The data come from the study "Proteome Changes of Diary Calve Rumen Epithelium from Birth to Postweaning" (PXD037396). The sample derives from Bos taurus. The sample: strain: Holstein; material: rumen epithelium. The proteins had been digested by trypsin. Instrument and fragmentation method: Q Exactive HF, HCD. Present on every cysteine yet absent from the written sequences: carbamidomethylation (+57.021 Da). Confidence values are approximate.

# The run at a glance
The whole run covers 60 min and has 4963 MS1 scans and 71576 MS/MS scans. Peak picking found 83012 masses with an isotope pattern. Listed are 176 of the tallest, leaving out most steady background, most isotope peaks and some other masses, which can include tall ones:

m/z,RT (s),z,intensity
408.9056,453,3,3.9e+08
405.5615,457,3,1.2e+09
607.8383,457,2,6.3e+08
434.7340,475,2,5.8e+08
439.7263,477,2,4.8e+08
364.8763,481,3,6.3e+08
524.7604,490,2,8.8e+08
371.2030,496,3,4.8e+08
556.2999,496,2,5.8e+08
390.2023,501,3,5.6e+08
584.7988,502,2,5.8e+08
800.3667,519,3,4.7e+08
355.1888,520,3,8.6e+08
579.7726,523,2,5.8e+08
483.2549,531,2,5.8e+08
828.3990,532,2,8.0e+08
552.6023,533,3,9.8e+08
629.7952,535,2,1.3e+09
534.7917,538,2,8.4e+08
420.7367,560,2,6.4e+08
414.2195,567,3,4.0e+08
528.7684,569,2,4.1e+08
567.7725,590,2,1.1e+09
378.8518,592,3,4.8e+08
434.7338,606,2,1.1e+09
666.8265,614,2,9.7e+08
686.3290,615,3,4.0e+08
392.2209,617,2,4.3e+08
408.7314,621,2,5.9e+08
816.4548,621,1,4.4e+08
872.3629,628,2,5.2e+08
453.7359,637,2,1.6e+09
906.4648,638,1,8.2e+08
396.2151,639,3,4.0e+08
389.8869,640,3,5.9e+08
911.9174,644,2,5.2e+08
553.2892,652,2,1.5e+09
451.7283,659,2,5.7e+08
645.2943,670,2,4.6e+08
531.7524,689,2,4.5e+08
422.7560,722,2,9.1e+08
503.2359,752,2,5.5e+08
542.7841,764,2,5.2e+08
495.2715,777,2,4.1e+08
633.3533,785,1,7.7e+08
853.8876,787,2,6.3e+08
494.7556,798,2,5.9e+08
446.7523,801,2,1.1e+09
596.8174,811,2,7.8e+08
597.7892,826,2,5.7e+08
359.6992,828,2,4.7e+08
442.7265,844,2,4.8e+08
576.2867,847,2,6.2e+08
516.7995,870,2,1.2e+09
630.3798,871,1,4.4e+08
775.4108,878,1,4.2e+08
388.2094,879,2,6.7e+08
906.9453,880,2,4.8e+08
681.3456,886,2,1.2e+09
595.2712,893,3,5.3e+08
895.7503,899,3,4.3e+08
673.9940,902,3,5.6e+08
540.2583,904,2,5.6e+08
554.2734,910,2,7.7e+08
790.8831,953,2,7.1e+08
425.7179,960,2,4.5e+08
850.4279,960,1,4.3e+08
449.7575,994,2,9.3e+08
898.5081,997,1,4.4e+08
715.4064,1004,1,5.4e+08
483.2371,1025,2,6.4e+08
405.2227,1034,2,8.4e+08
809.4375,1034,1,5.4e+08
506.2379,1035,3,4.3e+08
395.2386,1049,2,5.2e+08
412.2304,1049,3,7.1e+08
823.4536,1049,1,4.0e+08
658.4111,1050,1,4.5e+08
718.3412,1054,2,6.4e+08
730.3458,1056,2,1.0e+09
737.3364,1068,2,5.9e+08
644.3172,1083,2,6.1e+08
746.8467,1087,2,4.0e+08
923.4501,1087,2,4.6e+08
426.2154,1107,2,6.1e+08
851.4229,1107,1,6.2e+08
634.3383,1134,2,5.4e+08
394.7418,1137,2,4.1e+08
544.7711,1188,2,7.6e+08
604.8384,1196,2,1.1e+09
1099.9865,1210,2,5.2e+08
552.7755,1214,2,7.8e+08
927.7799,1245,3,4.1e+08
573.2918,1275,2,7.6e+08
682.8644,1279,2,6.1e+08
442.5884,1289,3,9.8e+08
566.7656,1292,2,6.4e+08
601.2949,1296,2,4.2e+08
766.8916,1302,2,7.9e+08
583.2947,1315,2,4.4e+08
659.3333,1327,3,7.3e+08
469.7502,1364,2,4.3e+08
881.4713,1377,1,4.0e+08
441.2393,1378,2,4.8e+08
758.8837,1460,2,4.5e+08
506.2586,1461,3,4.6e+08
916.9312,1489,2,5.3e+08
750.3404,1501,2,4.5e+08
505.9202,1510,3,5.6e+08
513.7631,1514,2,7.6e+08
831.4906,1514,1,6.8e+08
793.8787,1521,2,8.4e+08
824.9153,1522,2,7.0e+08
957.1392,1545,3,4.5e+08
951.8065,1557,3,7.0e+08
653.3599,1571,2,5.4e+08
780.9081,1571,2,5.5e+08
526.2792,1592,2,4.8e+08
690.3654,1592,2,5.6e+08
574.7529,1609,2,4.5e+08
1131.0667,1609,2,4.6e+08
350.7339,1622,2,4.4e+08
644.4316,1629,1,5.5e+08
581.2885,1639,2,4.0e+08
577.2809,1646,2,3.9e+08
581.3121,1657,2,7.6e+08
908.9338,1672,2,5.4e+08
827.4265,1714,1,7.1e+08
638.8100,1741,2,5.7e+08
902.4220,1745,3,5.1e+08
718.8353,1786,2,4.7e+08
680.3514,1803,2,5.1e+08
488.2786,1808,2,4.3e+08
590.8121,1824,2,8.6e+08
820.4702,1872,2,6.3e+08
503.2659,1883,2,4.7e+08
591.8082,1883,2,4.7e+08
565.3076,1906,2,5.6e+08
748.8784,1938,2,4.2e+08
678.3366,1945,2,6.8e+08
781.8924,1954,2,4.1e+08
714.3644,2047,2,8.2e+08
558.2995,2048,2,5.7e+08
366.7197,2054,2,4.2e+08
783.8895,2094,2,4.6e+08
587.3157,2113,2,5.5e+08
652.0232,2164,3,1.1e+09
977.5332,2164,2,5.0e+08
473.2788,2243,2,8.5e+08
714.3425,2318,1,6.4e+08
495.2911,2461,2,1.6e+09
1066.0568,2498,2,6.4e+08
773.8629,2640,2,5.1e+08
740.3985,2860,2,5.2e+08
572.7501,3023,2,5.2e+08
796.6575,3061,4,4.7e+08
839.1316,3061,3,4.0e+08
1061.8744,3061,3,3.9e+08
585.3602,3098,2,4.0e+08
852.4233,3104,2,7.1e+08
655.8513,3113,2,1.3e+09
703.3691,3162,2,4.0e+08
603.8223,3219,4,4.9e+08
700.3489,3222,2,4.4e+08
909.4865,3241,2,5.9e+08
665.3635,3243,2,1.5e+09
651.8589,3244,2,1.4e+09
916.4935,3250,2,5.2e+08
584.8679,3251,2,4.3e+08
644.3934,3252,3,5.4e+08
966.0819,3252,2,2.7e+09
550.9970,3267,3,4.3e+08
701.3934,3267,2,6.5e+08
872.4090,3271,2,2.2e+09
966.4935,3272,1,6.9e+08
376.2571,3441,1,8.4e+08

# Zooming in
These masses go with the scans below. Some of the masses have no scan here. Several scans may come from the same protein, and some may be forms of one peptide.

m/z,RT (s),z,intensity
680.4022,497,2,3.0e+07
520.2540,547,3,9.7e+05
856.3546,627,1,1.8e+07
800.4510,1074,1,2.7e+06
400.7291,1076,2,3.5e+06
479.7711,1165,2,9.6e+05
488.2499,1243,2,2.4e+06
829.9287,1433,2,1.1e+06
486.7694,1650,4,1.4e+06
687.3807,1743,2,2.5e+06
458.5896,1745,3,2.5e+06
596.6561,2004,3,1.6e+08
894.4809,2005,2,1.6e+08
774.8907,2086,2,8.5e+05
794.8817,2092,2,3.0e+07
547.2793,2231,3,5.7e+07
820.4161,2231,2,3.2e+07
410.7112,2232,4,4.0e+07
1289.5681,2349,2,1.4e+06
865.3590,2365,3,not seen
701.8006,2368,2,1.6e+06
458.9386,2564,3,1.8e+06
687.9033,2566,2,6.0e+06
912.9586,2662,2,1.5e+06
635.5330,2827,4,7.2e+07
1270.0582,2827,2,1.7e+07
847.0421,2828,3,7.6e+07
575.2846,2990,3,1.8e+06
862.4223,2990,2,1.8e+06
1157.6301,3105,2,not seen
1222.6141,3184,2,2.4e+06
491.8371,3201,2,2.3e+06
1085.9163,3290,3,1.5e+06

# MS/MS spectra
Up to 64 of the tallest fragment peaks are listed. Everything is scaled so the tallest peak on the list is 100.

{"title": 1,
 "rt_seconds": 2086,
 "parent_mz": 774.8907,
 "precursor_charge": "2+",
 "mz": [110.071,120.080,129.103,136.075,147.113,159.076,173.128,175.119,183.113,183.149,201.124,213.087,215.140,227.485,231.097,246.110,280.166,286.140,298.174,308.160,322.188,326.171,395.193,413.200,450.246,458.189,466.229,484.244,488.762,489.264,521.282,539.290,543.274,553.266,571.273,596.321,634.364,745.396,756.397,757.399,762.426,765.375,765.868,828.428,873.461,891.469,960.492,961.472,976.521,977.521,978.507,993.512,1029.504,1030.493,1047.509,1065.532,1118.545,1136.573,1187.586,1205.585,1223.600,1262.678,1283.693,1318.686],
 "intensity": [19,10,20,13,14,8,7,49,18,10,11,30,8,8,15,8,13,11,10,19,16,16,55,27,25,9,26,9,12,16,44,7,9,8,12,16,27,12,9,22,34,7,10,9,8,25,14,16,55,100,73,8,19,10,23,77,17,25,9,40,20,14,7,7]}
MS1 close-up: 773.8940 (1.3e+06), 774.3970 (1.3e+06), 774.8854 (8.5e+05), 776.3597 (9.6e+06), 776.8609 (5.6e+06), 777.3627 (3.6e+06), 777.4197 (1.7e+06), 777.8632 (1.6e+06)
Best candidate: ETIS(-18.01)ASSEQLAQFR
Posterior probability: 85%
From: a variant or close relative of Carbonic anhydrase 1 (CA1, Q1LZA1)
Peak annotations:
- y1 +R, 175.119
- y2 +F, 322.188
- y3 +Q, 450.246
- y4 +A, 521.282
- y5 +L, 634.364
- y6 +Q, 762.426
- y7 +E, 891.469
- y8 +S, 978.507
- y9 +S, 1065.532
- y10 +A, 1136.573
- y11 +S(-18.01), 1205.585
- y12 +I, 1318.686
- b2 +ET, 231.097
- b4 +IS(-18.01), 413.200
- b5 +A, 484.244
- b6 +S, 571.273
- y6-NH3, 745.396
- y7-H2O, 873.461
- y8-H2O, 960.492
- y8-NH3, 961.472
- y9-H2O, 1047.509
- y10-H2O, 1118.545
- y11-H2O, 1187.586
- b2-H2O, 213.087
- b3-H2O, 326.171
- b4-H2O, 395.193
- b5-H2O, 466.229
- b6-H2O, 553.266
- a6, 543.274
- prec-H2O 2+, 765.868
- internal AS, 159.076
- internal IS(-18.01), 183.113
- internal TI, 215.140
- internal ASS, 246.110
- imm. F, 120.080

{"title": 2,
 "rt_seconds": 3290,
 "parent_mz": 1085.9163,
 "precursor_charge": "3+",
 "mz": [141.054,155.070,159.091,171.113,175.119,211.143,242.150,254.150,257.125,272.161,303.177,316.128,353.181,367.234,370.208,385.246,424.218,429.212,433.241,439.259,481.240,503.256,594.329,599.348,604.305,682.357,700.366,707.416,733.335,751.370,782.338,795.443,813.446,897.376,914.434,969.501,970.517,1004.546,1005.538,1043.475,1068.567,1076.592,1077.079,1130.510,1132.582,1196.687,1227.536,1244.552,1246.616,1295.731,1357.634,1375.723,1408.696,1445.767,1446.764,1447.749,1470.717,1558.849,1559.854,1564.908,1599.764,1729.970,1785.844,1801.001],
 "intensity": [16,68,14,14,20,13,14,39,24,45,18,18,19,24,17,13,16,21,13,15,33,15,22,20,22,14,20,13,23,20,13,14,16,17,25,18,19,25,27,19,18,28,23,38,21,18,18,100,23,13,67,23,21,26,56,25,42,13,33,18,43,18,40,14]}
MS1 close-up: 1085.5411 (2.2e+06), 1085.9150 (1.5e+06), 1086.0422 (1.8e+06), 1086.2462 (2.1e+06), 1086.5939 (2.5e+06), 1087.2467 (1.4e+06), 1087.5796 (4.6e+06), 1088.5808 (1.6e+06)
Best candidate: YPSFADAASQADGLALIGVLVKVGQANPNLQK
Posterior probability: 60%
From: Carbonic anhydrase 1 (CA1, Q1LZA1), if the peptide is right
Peak annotations:
- y5, 599.348
- y9, 969.501
- y10 +V, 1068.567
- y12 +VK, 1295.731
- y15 +GVL, 1564.908
- y29-H2O 2+, 1445.767

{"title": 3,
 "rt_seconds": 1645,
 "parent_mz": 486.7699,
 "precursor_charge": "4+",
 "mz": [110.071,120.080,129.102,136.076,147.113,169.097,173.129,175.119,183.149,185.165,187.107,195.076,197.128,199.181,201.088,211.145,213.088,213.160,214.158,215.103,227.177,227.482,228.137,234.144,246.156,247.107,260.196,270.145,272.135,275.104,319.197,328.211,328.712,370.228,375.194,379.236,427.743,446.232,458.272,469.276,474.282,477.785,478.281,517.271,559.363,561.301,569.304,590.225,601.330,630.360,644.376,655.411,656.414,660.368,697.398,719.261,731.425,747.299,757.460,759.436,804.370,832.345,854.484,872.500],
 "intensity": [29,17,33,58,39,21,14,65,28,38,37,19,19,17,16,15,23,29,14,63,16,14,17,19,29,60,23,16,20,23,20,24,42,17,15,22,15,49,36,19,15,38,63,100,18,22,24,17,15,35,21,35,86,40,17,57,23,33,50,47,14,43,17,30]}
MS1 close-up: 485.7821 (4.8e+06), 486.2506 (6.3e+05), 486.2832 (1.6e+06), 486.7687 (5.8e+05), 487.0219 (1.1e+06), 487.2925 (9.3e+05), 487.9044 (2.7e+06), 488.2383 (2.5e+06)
Best candidate: RDPSLKPLSVSYNPATAK
Posterior probability: 90%
From: Carbonic anhydrase 1 (CA1, Q1LZA1)
Peak annotations:
- y1 +K, 147.113
- y3 +TA, 319.197
- y6 +NPA, 601.330
- b2 +RD, 272.135
- b5 +PSL, 569.304
- b6 +K, 697.398
- y1-H2O, 129.102
- y4-NH3 2+, 187.107
- y5-H2O, 469.276
- imm. Y, 136.076

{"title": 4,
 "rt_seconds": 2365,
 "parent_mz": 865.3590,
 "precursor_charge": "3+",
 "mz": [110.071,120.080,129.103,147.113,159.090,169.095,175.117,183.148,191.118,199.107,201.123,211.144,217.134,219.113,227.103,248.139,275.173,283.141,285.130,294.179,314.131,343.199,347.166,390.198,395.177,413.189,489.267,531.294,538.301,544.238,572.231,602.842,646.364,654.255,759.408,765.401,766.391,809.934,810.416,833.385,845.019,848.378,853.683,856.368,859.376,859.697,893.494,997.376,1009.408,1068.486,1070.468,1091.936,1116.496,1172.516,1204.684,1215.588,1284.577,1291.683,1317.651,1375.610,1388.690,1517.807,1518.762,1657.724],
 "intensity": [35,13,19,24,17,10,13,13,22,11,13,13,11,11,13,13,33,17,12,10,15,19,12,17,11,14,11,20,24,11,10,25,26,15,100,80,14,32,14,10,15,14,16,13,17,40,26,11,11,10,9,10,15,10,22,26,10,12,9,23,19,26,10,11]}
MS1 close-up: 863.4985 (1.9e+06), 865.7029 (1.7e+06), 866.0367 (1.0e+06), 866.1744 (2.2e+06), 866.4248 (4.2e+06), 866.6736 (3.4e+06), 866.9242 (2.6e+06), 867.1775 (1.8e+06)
Best candidate: QFHFHWGITDDCGSEHLVDGAK, carrying a calcium ion in place of two protons (+37.947 Da) at an undetermined site
Posterior probability: 40%
From: Carbonic anhydrase 1 (CA1, Q1LZA1), if the peptide is right
Peak annotations:
- y1 +K, 147.113
- y3 +GA, 275.173
- y4 +D, 390.198
- y5 +V, 489.267
- y11, 1172.516
- b3 +QFH, 413.189
- b10 2+, 654.255
- y1-H2O, 129.103
- y2-NH3, 201.123
- y18-NH3 2+, 1009.408
- b3-H2O, 395.177
- a2, 248.139
- prec-H2O 3+, 859.376
- prec-NH3 3+, 859.697
- imm. H, 110.071
- imm. F, 120.080
- imm. W, 159.090

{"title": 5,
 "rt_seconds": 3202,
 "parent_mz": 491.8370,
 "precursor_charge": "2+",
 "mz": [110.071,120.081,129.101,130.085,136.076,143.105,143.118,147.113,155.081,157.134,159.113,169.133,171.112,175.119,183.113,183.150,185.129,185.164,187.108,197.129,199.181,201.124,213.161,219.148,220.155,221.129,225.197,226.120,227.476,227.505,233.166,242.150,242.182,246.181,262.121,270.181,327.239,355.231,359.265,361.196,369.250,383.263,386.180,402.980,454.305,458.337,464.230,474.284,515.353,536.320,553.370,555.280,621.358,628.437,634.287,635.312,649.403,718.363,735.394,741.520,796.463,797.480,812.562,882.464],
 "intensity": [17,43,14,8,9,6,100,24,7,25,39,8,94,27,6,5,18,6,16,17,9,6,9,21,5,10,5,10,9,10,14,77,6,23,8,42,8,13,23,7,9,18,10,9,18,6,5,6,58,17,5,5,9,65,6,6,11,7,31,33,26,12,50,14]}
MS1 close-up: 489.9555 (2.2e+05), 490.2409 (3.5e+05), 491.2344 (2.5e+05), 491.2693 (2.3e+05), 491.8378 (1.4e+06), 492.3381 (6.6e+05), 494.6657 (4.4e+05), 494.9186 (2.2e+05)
Best candidate: GLALIGVLVK
Posterior probability: 99%
From: Carbonic anhydrase 1 (CA1, Q1LZA1)
Peak annotations:
- y1 +K, 147.113
- y2 +V, 246.181
- y3 +L, 359.265
- y4 +V, 458.337
- y5 +G, 515.353
- y6 +I, 628.437
- y7 +L, 741.520
- y8 +A, 812.562
- b2 +GL, 171.112
- b3 +A, 242.150
- b4 +L, 355.231
- y1-H2O, 129.101
- y1-NH3, 130.085
- a2, 143.118
- a4, 327.239
- internal LA-CO, 157.134
- internal LA, 185.129
- internal VL-CO, 185.164
- internal VL, 213.161
- internal IGV, 270.181
- internal GVLV, 369.250
- internal LIGV, 383.263

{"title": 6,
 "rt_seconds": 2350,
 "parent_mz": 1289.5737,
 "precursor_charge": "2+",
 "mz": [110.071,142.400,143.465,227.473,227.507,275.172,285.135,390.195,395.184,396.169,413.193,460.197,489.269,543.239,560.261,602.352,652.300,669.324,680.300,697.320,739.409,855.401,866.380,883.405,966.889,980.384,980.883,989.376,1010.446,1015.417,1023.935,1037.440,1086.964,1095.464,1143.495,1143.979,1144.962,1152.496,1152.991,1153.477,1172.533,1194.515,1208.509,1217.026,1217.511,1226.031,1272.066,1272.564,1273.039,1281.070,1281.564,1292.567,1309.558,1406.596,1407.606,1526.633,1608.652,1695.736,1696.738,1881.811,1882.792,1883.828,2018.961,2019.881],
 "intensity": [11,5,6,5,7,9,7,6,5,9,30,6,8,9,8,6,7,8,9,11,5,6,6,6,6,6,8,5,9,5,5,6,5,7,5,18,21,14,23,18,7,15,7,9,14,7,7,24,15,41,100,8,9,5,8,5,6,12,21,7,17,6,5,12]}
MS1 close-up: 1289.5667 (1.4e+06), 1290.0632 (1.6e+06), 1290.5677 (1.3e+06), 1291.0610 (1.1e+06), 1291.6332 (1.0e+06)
Best candidate: QFHFHWGITDDCGSEHLVDGAK with a sodium ion in place of a proton (+21.982 Da) (unlocalised)
Posterior probability: 90%
From: Carbonic anhydrase 1 (CA1, Q1LZA1)
Peak annotations:
- y3 +GAK, 275.172
- y4 +D, 390.195
- y5 +V, 489.269
- y6 +L, 602.352
- y7 +H, 739.409
- y11, 1172.533
- y12 +D(+21.98), 1309.558
- y16, 1695.736
- y17 +W, 1881.811
- b3 +QFH, 413.193
- b4 +F, 560.261
- b5 +H, 697.320
- b6 +W, 883.405
- b11, 1406.596
- b19 2+, 1152.496
- y21-NH3 2+, 1217.026
- b3-H2O, 395.184
- b3-NH3, 396.169
- b4-NH3, 543.239
- b5-NH3, 680.300
- b6-NH3, 866.380
- b16-NH3 2+, 980.384
- b19-H2O 2+, 1143.495
- b19-NH3 2+, 1143.979
- a5, 669.324
- prec-NH3 2+, 1281.070
- imm. H, 110.071
- b16-NH3 2+ 13C, 980.883
- b19 2+ 13C, 1152.991
- prec-NH3 2+ 13C, 1281.564
- b11 13C, 1407.606
- y16 13C, 1696.738

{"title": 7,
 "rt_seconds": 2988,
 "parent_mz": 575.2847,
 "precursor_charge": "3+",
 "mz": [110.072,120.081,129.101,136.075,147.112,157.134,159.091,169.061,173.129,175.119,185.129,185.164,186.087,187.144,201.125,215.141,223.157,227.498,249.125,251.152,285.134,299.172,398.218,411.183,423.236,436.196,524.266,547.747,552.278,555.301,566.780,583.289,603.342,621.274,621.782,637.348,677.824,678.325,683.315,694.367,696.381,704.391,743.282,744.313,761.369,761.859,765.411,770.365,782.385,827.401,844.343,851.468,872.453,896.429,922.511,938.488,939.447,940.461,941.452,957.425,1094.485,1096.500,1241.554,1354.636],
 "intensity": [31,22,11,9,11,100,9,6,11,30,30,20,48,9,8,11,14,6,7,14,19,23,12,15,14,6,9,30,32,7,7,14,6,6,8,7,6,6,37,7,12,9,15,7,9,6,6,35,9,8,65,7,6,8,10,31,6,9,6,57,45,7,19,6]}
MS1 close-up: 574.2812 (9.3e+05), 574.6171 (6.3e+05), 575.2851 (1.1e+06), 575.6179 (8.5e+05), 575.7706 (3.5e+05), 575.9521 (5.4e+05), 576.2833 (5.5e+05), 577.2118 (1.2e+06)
Best candidate: ALGQLFHITCFTCR
Posterior probability: 99%
From: Zyxin (ZYX, F6PUM3)
Peak annotations:
- y1 +R, 175.119
- y3 +TC, 436.196
- y6 +TCF, 844.343
- y7 +I, 957.425
- y8 +H, 1094.485
- y8 2+, 547.747
- y9 +F, 1241.554
- y9 2+, 621.274
- y10 +L, 1354.636
- y10 2+, 677.824
- y12 2+ +GQ, 770.365
- b2 +AL, 185.129
- a2, 157.134
- internal GQ, 186.087
- internal HI-CO, 223.157
- internal FT, 249.125
- internal HI, 251.152
- internal FH, 285.134
- internal LGQ, 299.172
- internal LFH, 398.218
- imm. H, 110.072
- imm. F, 120.081
- y10 2+ 13C, 678.325

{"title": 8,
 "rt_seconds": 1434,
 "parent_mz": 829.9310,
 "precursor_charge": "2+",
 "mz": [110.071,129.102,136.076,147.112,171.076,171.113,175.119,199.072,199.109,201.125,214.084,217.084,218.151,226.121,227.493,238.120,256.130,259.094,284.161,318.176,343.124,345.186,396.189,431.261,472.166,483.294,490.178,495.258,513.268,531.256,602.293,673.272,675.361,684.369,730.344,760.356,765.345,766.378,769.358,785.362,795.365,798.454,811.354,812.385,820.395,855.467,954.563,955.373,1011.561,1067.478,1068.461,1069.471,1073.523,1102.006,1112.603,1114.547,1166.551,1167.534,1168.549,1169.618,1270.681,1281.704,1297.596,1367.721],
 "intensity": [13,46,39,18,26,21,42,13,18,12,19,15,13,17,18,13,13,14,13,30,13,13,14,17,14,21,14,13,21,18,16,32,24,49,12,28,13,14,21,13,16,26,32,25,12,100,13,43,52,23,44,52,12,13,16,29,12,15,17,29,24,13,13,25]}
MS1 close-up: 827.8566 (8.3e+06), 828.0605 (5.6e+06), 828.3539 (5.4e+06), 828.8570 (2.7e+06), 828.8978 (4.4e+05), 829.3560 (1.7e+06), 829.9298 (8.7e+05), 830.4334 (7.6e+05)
Best candidate: AGYPTGTGVGPQAAAAAAK
Posterior probability: 99%
From: Elastin (ELN, P04985)
Peak annotations:
- y1 +K, 147.112
- y2 +A, 218.151
- y5 +AAA, 431.261
- y9, 798.454
- y10 +G, 855.467
- y12 +GV, 1011.561
- y13 +T, 1112.603
- y14 +G, 1169.618
- y15 +T, 1270.681
- y16 +P, 1367.721
- y16 2+, 684.369
- y1-H2O, 129.102
- y2-NH3, 201.125
- y16-H2O 2+, 675.361
- internal PTG-H2O, 238.120
- internal PTG, 256.130
- internal PTGTGV, 513.268
- imm. Y, 136.076

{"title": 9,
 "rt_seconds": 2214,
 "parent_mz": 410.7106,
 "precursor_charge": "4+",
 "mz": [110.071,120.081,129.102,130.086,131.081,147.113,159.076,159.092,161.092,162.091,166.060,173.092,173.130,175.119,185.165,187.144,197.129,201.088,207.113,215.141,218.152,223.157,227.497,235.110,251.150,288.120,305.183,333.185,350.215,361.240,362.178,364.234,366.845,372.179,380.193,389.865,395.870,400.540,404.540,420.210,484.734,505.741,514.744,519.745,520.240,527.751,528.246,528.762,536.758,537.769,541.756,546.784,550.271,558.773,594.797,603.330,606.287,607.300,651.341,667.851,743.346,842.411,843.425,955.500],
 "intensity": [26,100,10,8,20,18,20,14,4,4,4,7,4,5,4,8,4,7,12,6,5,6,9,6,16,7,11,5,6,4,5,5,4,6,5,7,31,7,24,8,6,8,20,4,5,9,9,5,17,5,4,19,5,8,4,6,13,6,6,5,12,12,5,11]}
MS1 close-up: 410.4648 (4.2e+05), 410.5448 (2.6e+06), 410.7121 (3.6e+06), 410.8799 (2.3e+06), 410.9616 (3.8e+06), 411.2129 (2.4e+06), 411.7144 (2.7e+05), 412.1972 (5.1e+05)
Best candidate: FSAELHLVHWN(+0.98)SAK
Posterior probability: 99%
From: Carbonic anhydrase 1 (CA1, Q1LZA1)
Peak annotations:
- y1 +K, 147.113
- y2 +A, 218.152
- y3 +S, 305.183
- y4 +N(+0.98), 420.210
- y5 +W, 606.287
- y6 +H, 743.346
- y6 2+, 372.179
- y7 +V, 842.411
- y8 +L, 955.500
- y9 2+ +H, 546.784
- y10 2+ +L, 603.330
- y11 2+ +E, 667.851
- b2 +FS, 235.110
- y1-H2O, 129.102
- y1-NH3, 130.086
- y9-H2O 2+, 537.769
- a2, 207.113
- internal SA-CO, 131.081
- internal SA, 159.076
- internal AE-CO, 173.092
- internal AE, 201.088
- internal LH-CO, 223.157
- internal LH, 251.150
- internal SAE, 288.120
- internal LHL, 364.234
- internal ELH, 380.193
- imm. H, 110.071
- imm. F, 120.081
- imm. W, 159.092

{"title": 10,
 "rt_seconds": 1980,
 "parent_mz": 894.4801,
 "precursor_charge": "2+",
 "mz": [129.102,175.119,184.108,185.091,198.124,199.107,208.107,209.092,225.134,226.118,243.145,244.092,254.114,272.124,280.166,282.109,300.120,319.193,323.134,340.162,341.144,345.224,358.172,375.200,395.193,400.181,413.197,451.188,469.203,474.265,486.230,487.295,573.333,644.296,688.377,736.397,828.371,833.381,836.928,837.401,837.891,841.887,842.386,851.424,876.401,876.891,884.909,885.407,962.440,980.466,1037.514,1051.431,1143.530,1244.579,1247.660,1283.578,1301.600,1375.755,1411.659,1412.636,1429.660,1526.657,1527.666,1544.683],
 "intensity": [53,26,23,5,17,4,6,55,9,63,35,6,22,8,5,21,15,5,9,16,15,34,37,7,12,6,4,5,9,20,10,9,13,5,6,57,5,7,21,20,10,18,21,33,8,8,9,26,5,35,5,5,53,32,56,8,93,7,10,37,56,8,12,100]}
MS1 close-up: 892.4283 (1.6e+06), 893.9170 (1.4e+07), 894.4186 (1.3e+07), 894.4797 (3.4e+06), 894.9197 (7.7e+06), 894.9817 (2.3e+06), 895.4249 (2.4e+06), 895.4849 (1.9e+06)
Best candidate: DPSLKPLSVSYNPATAK
Posterior probability: 90%
From: Carbonic anhydrase 1 (CA1, Q1LZA1)
Peak annotations:
- y3 +TAK, 319.193
- y5 +PA, 487.295
- y8 +SYN, 851.424
- y10 +SV, 1037.514
- y12 +PL, 1247.660
- y13 +K, 1375.755
- y13 2+, 688.377
- b3 +DPS, 300.120
- b4 +L, 413.197
- y1-H2O, 129.102
- y14-NH3 2+, 736.397
- b3-H2O, 282.109
- b4-H2O, 395.193
- a2, 185.091
- a3, 272.124

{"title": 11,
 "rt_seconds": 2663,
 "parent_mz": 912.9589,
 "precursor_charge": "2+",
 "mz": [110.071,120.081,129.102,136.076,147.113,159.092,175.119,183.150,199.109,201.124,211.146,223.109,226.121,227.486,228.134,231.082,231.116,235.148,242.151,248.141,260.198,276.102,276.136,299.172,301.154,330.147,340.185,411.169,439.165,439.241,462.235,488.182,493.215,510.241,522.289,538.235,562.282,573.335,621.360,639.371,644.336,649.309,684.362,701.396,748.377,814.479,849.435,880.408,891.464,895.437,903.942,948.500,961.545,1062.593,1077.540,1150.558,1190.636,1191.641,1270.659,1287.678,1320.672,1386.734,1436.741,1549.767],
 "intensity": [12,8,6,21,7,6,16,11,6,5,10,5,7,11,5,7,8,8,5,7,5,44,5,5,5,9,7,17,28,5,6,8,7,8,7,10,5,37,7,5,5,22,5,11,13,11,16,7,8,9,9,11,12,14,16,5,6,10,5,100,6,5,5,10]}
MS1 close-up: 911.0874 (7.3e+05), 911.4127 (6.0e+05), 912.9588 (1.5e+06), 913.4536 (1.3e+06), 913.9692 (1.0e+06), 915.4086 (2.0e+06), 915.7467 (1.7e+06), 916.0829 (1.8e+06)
Best candidate: SGMYVPIEVTVSTQEGK
Posterior probability: 99%
From: Gamma-glutamylcyclotransferase (GGCT, Q32LE4)
Peak annotations:
- y1 +K, 147.113
- y5, 562.282
- y6 +S, 649.309
- y8 +TV, 849.435
- y9 +V, 948.500
- y11 +IE, 1190.636
- y12 +P, 1287.678
- y12 2+, 644.336
- y13 +V, 1386.734
- b3 +SGM, 276.102
- b4 +Y, 439.165
- b5 +V, 538.235
- b7 +PI, 748.377
- b10 +EVT, 1077.540
- y1-H2O, 129.102
- y12-NH3, 1270.659
- a4, 411.169
- a5, 510.241
- prec-H2O 2+, 903.942
- internal PI-CO, 183.150
- internal VT, 201.124
- internal PI, 211.146
- internal PIE, 340.185
- internal PIEVTV, 639.371
- imm. Y, 136.076

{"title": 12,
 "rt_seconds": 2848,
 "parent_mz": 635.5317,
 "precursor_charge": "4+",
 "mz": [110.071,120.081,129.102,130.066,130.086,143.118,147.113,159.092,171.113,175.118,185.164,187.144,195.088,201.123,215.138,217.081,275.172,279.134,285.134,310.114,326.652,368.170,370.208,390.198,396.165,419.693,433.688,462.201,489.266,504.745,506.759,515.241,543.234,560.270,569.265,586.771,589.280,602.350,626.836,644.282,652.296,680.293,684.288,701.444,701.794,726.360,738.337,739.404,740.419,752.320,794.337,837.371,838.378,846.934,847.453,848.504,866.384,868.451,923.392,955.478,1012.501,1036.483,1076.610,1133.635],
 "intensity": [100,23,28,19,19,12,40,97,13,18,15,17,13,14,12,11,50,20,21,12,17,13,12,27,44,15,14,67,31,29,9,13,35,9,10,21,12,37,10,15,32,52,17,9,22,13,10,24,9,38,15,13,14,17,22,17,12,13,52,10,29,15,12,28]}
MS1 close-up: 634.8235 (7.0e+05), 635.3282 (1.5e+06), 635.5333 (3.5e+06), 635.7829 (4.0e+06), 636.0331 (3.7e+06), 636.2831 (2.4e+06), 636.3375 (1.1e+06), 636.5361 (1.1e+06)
Against scan 6, the neutral mass is about 39.04 Da lighter. Recurring here: that scan's y3, y4, y5, y6 and y7.
Best candidate: (-17.03)-QFHFHWGITDDCGSEHLVDGAK
Posterior probability: 99%
From: Carbonic anhydrase 1 (CA1, Q1LZA1)
Peak annotations:
- y1 +K, 147.113
- y3 +GA, 275.172
- y4 +D, 390.198
- y5 +V, 489.266
- y6 +L, 602.350
- y7 +H, 739.404
- y7 2+, 370.208
- y8 +E, 868.451
- y9 +S, 955.478
- y10 +G, 1012.501
- y10 2+, 506.759
- y11 2+ +C, 586.771
- y12 2+ +D, 644.282
- y13 2+ +D, 701.794
- y14 2+ +T, 752.320
- y16 2+ +GI, 837.371
- b3 +(-17.03)-QFH, 396.165
- b4 +F, 543.234
- b5 +H, 680.293
- b6 2+ +W, 433.688
- b7 +G, 923.392
- b7 2+, 462.201
- b8 +I, 1036.483
- b9 2+ +T, 569.265
- b11 2+ +DD, 684.288
- y1-H2O, 129.102
- y1-NH3, 130.086
- y2-NH3, 201.123
- a3, 368.170
- a4, 515.241
- a5, 652.296
- internal GI-CO, 143.118
- internal GI, 171.113
- internal IT-CO, 187.144
- internal IT, 215.138
- internal TD, 217.081
- internal FH, 285.134
- imm. H, 110.071
- imm. F, 120.081
- imm. W, 159.092

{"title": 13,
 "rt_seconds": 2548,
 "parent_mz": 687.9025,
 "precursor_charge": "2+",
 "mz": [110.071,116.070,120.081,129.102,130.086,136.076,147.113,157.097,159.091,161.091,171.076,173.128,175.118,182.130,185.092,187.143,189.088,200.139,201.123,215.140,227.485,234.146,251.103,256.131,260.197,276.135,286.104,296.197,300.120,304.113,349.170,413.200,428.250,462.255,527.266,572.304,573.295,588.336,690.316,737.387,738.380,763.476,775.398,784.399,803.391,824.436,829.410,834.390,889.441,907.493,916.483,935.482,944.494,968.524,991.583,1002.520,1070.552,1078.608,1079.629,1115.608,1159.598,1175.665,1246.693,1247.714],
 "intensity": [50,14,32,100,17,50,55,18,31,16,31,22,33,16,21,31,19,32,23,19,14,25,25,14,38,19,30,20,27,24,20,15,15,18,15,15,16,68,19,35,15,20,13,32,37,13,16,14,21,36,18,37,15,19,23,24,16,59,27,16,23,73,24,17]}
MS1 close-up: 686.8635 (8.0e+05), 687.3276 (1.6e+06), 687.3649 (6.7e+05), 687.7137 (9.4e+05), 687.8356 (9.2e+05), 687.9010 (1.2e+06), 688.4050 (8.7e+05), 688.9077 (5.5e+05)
Best candidate: KAPSDLYNIILK
Posterior probability: 99%
From: Calpain-1 catalytic subunit (CAPN1, Q27970)
Peak annotations:
- y1 +K, 147.113
- y2 +L, 260.197
- y6, 763.476
- y8 +DL, 991.583
- y9 +S, 1078.608
- y10 +P, 1175.665
- y10 2+, 588.336
- y11 +A, 1246.693
- b2 +KA, 200.139
- b7, 775.398
- b8 +N, 889.441
- b9 +I, 1002.520
- b10 +I, 1115.608
- y1-H2O, 129.102
- y1-NH3, 130.086
- b2-H2O, 182.130
- internal APS, 256.131
- internal PSD, 300.120
- internal PSDL, 413.200
- imm. Y, 136.076

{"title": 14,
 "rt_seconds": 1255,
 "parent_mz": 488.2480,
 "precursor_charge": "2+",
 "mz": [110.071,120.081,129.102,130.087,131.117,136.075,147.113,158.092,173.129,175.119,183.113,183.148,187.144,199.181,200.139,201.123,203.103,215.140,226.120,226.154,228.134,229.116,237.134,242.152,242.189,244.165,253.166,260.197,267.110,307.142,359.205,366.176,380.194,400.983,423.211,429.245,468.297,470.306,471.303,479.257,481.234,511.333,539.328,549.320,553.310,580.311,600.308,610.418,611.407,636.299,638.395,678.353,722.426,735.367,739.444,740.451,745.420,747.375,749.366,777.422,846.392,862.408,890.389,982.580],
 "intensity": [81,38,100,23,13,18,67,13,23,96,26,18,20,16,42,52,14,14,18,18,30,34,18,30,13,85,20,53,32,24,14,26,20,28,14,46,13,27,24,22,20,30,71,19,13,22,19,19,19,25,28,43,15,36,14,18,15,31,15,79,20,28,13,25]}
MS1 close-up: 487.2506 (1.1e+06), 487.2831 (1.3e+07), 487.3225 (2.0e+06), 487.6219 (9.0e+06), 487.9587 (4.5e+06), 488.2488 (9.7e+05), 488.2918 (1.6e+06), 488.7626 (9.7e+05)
Best candidate: LDFGNPQGK
Posterior probability: 99%
From: Gamma-glutamylcyclotransferase (GGCT, Q32LE4)
Peak annotations:
- y1 +K, 147.113
- y4 +PQG, 429.245
- y6 +GN, 600.308
- y7 +F, 747.375
- y8 +D, 862.408
- b2 +LD, 229.116
- y1-H2O, 129.102
- y1-NH3, 130.087
- a2, 201.123
- imm. F, 120.081

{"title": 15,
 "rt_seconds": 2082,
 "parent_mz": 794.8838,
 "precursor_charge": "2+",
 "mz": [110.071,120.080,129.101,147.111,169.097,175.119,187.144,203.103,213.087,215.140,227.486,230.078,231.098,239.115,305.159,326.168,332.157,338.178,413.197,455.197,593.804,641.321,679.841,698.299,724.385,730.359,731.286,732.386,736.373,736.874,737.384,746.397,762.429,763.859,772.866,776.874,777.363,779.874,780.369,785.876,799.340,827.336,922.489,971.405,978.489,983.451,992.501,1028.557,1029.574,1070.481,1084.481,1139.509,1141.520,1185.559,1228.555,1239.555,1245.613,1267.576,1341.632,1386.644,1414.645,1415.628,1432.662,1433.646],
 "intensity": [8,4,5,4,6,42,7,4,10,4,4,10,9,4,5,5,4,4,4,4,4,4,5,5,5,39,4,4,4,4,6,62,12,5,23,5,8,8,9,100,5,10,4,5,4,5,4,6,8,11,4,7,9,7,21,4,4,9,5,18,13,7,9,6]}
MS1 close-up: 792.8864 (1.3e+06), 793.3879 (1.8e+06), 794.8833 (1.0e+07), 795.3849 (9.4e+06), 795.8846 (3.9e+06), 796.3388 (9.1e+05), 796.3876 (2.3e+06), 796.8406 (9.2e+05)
Best candidate: unassigned

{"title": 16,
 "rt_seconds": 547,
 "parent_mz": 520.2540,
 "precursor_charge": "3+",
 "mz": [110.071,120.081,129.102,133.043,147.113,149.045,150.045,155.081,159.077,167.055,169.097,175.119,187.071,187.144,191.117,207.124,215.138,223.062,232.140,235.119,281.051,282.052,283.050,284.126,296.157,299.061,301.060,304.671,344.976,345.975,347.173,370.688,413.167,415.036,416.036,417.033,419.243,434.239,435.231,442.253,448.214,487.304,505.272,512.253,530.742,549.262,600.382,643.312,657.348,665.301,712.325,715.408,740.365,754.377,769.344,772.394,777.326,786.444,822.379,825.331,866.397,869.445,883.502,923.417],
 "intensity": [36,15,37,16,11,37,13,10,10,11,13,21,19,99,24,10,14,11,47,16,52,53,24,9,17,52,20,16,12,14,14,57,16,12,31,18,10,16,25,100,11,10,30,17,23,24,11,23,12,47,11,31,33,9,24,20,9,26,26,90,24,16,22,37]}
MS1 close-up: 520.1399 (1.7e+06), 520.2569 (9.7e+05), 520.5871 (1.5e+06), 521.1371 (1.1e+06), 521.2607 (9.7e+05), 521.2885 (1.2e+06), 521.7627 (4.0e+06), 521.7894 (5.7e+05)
Best candidate: KICPHGPGYTTDGR
Posterior probability: 99%
From: Fibrillin-2 (FBN2, F1MTZ4)
Peak annotations:
- y1 +R, 175.119
- y2 +G, 232.140
- y4 +TD, 448.214
- y5 +T, 549.262
- y6 +Y, 712.325
- y7 +G, 769.344
- y8 +P, 866.397
- y9 +G, 923.417
- y10 2+ +H, 530.742
- b7-H2O, 772.394
- imm. H, 110.071
- imm. C(cam), 133.043

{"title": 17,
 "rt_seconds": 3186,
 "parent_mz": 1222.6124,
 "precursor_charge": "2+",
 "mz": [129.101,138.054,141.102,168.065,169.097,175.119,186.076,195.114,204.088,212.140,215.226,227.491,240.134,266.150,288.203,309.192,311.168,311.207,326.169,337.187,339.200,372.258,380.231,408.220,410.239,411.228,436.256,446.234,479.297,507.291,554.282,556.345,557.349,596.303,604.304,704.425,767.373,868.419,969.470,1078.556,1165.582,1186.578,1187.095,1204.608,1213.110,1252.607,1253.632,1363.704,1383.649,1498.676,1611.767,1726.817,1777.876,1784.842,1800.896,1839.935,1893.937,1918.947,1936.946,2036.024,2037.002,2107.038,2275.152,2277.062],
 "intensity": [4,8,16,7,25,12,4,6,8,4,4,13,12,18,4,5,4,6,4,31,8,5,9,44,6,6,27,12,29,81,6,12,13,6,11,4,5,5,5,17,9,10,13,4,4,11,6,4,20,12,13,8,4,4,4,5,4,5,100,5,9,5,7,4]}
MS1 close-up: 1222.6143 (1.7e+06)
Best candidate: APPAAVPLDLDMSSPLTYGTPSSR via the M+1 peak
Posterior probability: 99%
From: DNA replication licensing factor MCM4 (MCM4, A0AAA9S1P6)
Peak annotations:
- y1 +R, 175.119
- y4 +PSS, 446.234
- y6 +GT, 604.304
- y7 +Y, 767.373
- y8 +T, 868.419
- y10 +PL, 1078.556
- y11 +S, 1165.582
- y12 +S, 1252.607
- y13 +M, 1383.649
- y14 +D, 1498.676
- y15 +L, 1611.767
- y16 +D, 1726.817
- y18 +PL, 1936.946
- y19 +V, 2036.024
- y20 +A, 2107.038
- y22 +PA, 2275.152
- y23 2+ +P, 1186.578
- b2 +AP, 169.097
- b3 +P, 266.150
- b4 +A, 337.187
- b5 +A, 408.220
- b6 +V, 507.291
- b18, 1839.935
- y18-H2O, 1918.947
- a2, 141.102
- a4, 309.192
- a5, 380.231
- a6, 479.297
- prec-H2O 2+, 1213.110
- internal PP, 195.114
- internal PAA, 240.134
- internal PLD, 326.169
- internal PAAV, 339.200
- internal PPAAV, 436.256
- internal PLDLD, 554.282

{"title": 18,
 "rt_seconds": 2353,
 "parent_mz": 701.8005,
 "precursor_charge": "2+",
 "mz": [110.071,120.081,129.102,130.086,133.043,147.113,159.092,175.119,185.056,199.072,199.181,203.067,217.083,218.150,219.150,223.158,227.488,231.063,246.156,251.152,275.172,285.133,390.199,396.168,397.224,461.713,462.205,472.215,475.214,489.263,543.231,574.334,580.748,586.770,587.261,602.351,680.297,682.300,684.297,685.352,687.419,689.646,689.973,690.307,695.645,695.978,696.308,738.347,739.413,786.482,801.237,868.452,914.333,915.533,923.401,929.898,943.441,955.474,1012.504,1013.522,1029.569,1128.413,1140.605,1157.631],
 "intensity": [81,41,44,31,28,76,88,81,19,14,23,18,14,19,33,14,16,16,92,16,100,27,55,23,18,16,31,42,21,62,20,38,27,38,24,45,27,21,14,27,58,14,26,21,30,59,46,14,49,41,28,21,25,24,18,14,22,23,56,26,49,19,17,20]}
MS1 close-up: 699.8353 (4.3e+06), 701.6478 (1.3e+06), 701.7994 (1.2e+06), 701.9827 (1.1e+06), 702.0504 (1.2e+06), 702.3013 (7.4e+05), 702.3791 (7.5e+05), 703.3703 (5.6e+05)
Against scan 12, the neutral mass is about 1136.51 Da lighter. Shared peaks include scan 12's y4, y5, y6, y7, y8, y9, y10 and y11 2+.
Best candidate: DDCGSEHLVDGAK
Posterior probability: 99%
From: Carbonic anhydrase 1 (CA1, Q1LZA1)
Peak annotations:
- y1 +K, 147.113
- y2 +A, 218.150
- y3 +G, 275.172
- y4 +D, 390.199
- y5 +V, 489.263
- y6 +L, 602.351
- y7 +H, 739.413
- y8 +E, 868.452
- y9 +S, 955.474
- y10 +G, 1012.504
- y11 2+ +C, 586.770
- b2 +DD, 231.063
- b7, 801.237
- b8 +L, 914.333
- b10 +VD, 1128.413
- y1-H2O, 129.102
- y1-NH3, 130.086
- a2, 203.067
- imm. H, 110.071
- imm. C(cam), 133.043

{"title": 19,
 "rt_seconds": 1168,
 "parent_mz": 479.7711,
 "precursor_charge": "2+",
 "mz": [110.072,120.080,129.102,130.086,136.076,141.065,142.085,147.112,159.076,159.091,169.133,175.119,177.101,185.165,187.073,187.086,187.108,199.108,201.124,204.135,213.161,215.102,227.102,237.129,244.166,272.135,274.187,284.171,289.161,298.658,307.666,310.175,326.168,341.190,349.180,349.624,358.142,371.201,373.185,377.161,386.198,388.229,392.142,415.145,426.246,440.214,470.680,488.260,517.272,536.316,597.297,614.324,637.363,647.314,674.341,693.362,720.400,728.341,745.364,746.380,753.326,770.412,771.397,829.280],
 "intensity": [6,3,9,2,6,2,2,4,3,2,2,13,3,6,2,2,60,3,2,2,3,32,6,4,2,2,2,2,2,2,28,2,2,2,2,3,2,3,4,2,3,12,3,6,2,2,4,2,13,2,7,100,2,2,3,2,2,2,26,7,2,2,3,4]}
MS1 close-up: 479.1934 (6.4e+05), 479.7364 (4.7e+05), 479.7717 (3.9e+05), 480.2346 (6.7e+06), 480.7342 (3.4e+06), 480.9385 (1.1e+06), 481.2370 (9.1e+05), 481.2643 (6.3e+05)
Best candidate: VLVEFSHK
Posterior probability: 65%
From: COMM domain containing 10 (COMMD10, A4FUB5), if the peptide is right
Peak annotations:
- y1 +K, 147.112
- y2 +H, 284.171
- y3 +S, 371.201
- y5 +EF, 647.314
- y6 +V, 746.380
- b2 +VL, 213.161
- y1-H2O, 129.102
- y1-NH3, 130.086
- a2, 185.165
- imm. H, 110.072
- imm. F, 120.080

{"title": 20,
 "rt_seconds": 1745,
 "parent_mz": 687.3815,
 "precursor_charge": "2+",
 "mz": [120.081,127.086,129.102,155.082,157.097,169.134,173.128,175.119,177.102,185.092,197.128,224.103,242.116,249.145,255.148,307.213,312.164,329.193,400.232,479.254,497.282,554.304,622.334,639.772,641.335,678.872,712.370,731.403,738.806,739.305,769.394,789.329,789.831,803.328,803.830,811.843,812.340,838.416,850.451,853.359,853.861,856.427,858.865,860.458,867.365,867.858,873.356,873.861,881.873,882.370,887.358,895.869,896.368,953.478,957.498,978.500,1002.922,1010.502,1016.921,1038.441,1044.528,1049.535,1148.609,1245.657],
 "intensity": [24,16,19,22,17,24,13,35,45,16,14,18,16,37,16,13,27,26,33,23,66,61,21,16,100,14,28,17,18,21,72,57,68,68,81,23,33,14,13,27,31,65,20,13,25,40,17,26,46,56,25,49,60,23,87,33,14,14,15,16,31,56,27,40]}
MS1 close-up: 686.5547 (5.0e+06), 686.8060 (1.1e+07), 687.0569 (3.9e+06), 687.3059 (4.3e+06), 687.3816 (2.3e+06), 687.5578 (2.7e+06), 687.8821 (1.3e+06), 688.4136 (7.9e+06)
Best candidate: KPVAGALDVSFNR
Posterior probability: 90%
From: COP9 signalosome complex subunit 8 (COPS8, A0AAA9TH35)
Peak annotations:
- y1 +R, 175.119
- y5, 622.334
- y9, 978.500
- y10 +A, 1049.535
- y11 +V, 1148.609
- y12 +P, 1245.657
- b3-H2O, 307.213
- prec-NH3 2+, 678.872
- imm. F, 120.081

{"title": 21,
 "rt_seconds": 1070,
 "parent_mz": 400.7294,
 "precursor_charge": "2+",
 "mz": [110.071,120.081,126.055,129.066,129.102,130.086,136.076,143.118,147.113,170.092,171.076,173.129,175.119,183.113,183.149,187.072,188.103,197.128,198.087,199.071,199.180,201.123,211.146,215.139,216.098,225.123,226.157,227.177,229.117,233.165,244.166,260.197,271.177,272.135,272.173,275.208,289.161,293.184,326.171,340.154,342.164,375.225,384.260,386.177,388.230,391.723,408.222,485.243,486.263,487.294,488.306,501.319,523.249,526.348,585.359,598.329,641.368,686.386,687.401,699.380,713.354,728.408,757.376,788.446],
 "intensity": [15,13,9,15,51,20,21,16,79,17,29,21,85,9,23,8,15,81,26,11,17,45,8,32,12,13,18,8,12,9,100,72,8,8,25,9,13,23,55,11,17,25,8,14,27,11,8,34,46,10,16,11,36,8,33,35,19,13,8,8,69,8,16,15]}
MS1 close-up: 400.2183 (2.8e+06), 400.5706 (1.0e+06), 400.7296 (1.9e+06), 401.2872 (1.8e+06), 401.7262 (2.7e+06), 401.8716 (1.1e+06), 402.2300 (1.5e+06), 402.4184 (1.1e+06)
Best candidate: QSPIDIK
Posterior probability: 98%
From: Carbonic anhydrase 1 (CA1, Q1LZA1) (or a close relative)
Peak annotations:
- y1 +K, 147.113
- y2 +I, 260.197
- y3 +D, 375.225
- y4 +I, 488.306
- y5 +P, 585.359
- y5 2+, 293.184
- b2 +QS, 216.098
- y1-H2O, 129.102
- y1-NH3, 130.086
- b2-H2O, 198.087
- b2-NH3, 199.071
- b4-H2O, 408.222
- b5-H2O, 523.249
- a2, 188.103
- prec-H2O 2+, 391.723
- internal PID, 326.171

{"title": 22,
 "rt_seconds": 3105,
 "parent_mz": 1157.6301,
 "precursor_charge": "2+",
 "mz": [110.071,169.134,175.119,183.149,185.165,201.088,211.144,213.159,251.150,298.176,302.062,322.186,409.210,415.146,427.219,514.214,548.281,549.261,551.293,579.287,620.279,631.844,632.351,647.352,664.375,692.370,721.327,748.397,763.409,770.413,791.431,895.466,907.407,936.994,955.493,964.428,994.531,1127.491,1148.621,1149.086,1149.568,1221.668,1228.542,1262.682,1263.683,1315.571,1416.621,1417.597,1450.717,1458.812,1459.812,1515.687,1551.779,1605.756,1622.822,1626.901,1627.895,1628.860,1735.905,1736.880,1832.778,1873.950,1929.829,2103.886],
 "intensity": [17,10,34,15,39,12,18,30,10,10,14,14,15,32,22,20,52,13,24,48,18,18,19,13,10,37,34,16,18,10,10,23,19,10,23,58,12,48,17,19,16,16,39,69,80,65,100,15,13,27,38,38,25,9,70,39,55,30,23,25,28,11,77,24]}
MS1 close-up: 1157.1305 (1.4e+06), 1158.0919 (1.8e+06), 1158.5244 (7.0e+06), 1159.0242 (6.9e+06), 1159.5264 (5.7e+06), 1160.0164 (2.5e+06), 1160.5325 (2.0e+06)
Best candidate: FIPLSEPAPVPPIPN(+0.98)EQQLAR
Posterior probability: 20%
Could also be: FIPLSEPAPVPPIPNEQQLAR via the M+1 peak, probability 15%
Either deamidation, or the instrument picked a heavier isotope.
From: COP9 signalosome complex subunit 8 (COPS8, A0AAA9TH35), if the peptide is right
Peak annotations for the first candidate:
- y1 +R, 175.119
- y11, 1263.683
- y11 2+, 632.351
- y13 +PV, 1459.812
- y15 +PA, 1627.895
- b11, 1148.621
- y10-NH3, 1149.568

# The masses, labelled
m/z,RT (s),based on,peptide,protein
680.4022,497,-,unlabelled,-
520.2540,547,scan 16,KICPHGPGYTTDGR,FBN2
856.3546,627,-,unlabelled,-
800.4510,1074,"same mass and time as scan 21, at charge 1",QSPIDIK,CA1 (or a close relative)
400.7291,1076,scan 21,QSPIDIK,CA1 (or a close relative)
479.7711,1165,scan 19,VLVEFSHK (uncertain),"COMMD10, if the peptide is right"
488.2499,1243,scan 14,LDFGNPQGK,GGCT
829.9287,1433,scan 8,AGYPTGTGVGPQAAAAAAK,ELN
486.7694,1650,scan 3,RDPSLKPLSVSYNPATAK,CA1
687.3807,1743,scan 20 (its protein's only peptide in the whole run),KPVAGALDVSFNR,COPS8 (rests on one peptide)
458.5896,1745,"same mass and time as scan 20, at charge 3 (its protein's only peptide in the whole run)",KPVAGALDVSFNR,COPS8 (rests on one peptide)
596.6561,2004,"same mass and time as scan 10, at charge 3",DPSLKPLSVSYNPATAK,CA1
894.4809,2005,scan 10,DPSLKPLSVSYNPATAK,CA1
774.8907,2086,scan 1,ETIS(-18.01)ASSEQLAQFR,a variant or close relative of CA1
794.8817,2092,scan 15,unlabelled,-
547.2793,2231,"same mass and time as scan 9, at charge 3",FSAELHLVHWN(+0.98)SAK,CA1
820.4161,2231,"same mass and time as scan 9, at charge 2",FSAELHLVHWN(+0.98)SAK,CA1
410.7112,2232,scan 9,FSAELHLVHWN(+0.98)SAK,CA1
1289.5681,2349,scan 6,QFHFHWGITDDCGSEHLVDGAK with a sodium ion in place of a proton (+21.982 Da); the site is not settled,CA1
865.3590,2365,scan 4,"QFHFHWGITDDCGSEHLVDGAK plus a calcium ion in place of two protons (+37.947 Da), site not determined (only a guess)","CA1, if the peptide is right"
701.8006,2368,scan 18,DDCGSEHLVDGAK,CA1
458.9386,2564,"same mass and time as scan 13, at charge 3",KAPSDLYNIILK,CAPN1
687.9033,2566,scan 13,KAPSDLYNIILK,CAPN1
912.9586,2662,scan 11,SGMYVPIEVTVSTQEGK,GGCT
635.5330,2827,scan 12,(-17.03)-QFHFHWGITDDCGSEHLVDGAK,CA1
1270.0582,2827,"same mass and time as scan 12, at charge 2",(-17.03)-QFHFHWGITDDCGSEHLVDGAK,CA1
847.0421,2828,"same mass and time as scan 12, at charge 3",(-17.03)-QFHFHWGITDDCGSEHLVDGAK,CA1
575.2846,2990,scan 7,ALGQLFHITCFTCR,ZYX
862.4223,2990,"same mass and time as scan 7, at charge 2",ALGQLFHITCFTCR,ZYX
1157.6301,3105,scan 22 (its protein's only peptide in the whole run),FIPLSEPAPVPPIPN(+0.98)EQQLAR (only a guess),"COPS8, if the peptide is right (rests on one peptide)"
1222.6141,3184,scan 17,APPAAVPLDLDMSSPLTYGTPSSR via the M+1 peak,MCM4
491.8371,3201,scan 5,GLALIGVLVK,CA1
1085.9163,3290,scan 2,YPSFADAASQADGLALIGVLVKVGQANPNLQK (uncertain),"CA1, if the peptide is right"

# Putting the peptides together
- Scans 1, 3, 5, 6, 9, 10, 12, 18 and 21: 8 peptides of Carbonic anhydrase 1 (CA1, Q1LZA1) or of its close relatives. Scans 2 and 4 may belong here too.
- Scans 11 and 14: 2 peptides of Gamma-glutamylcyclotransferase (GGCT, Q32LE4). These scans cover residues 51-59 and 102-118 of its 188 residues.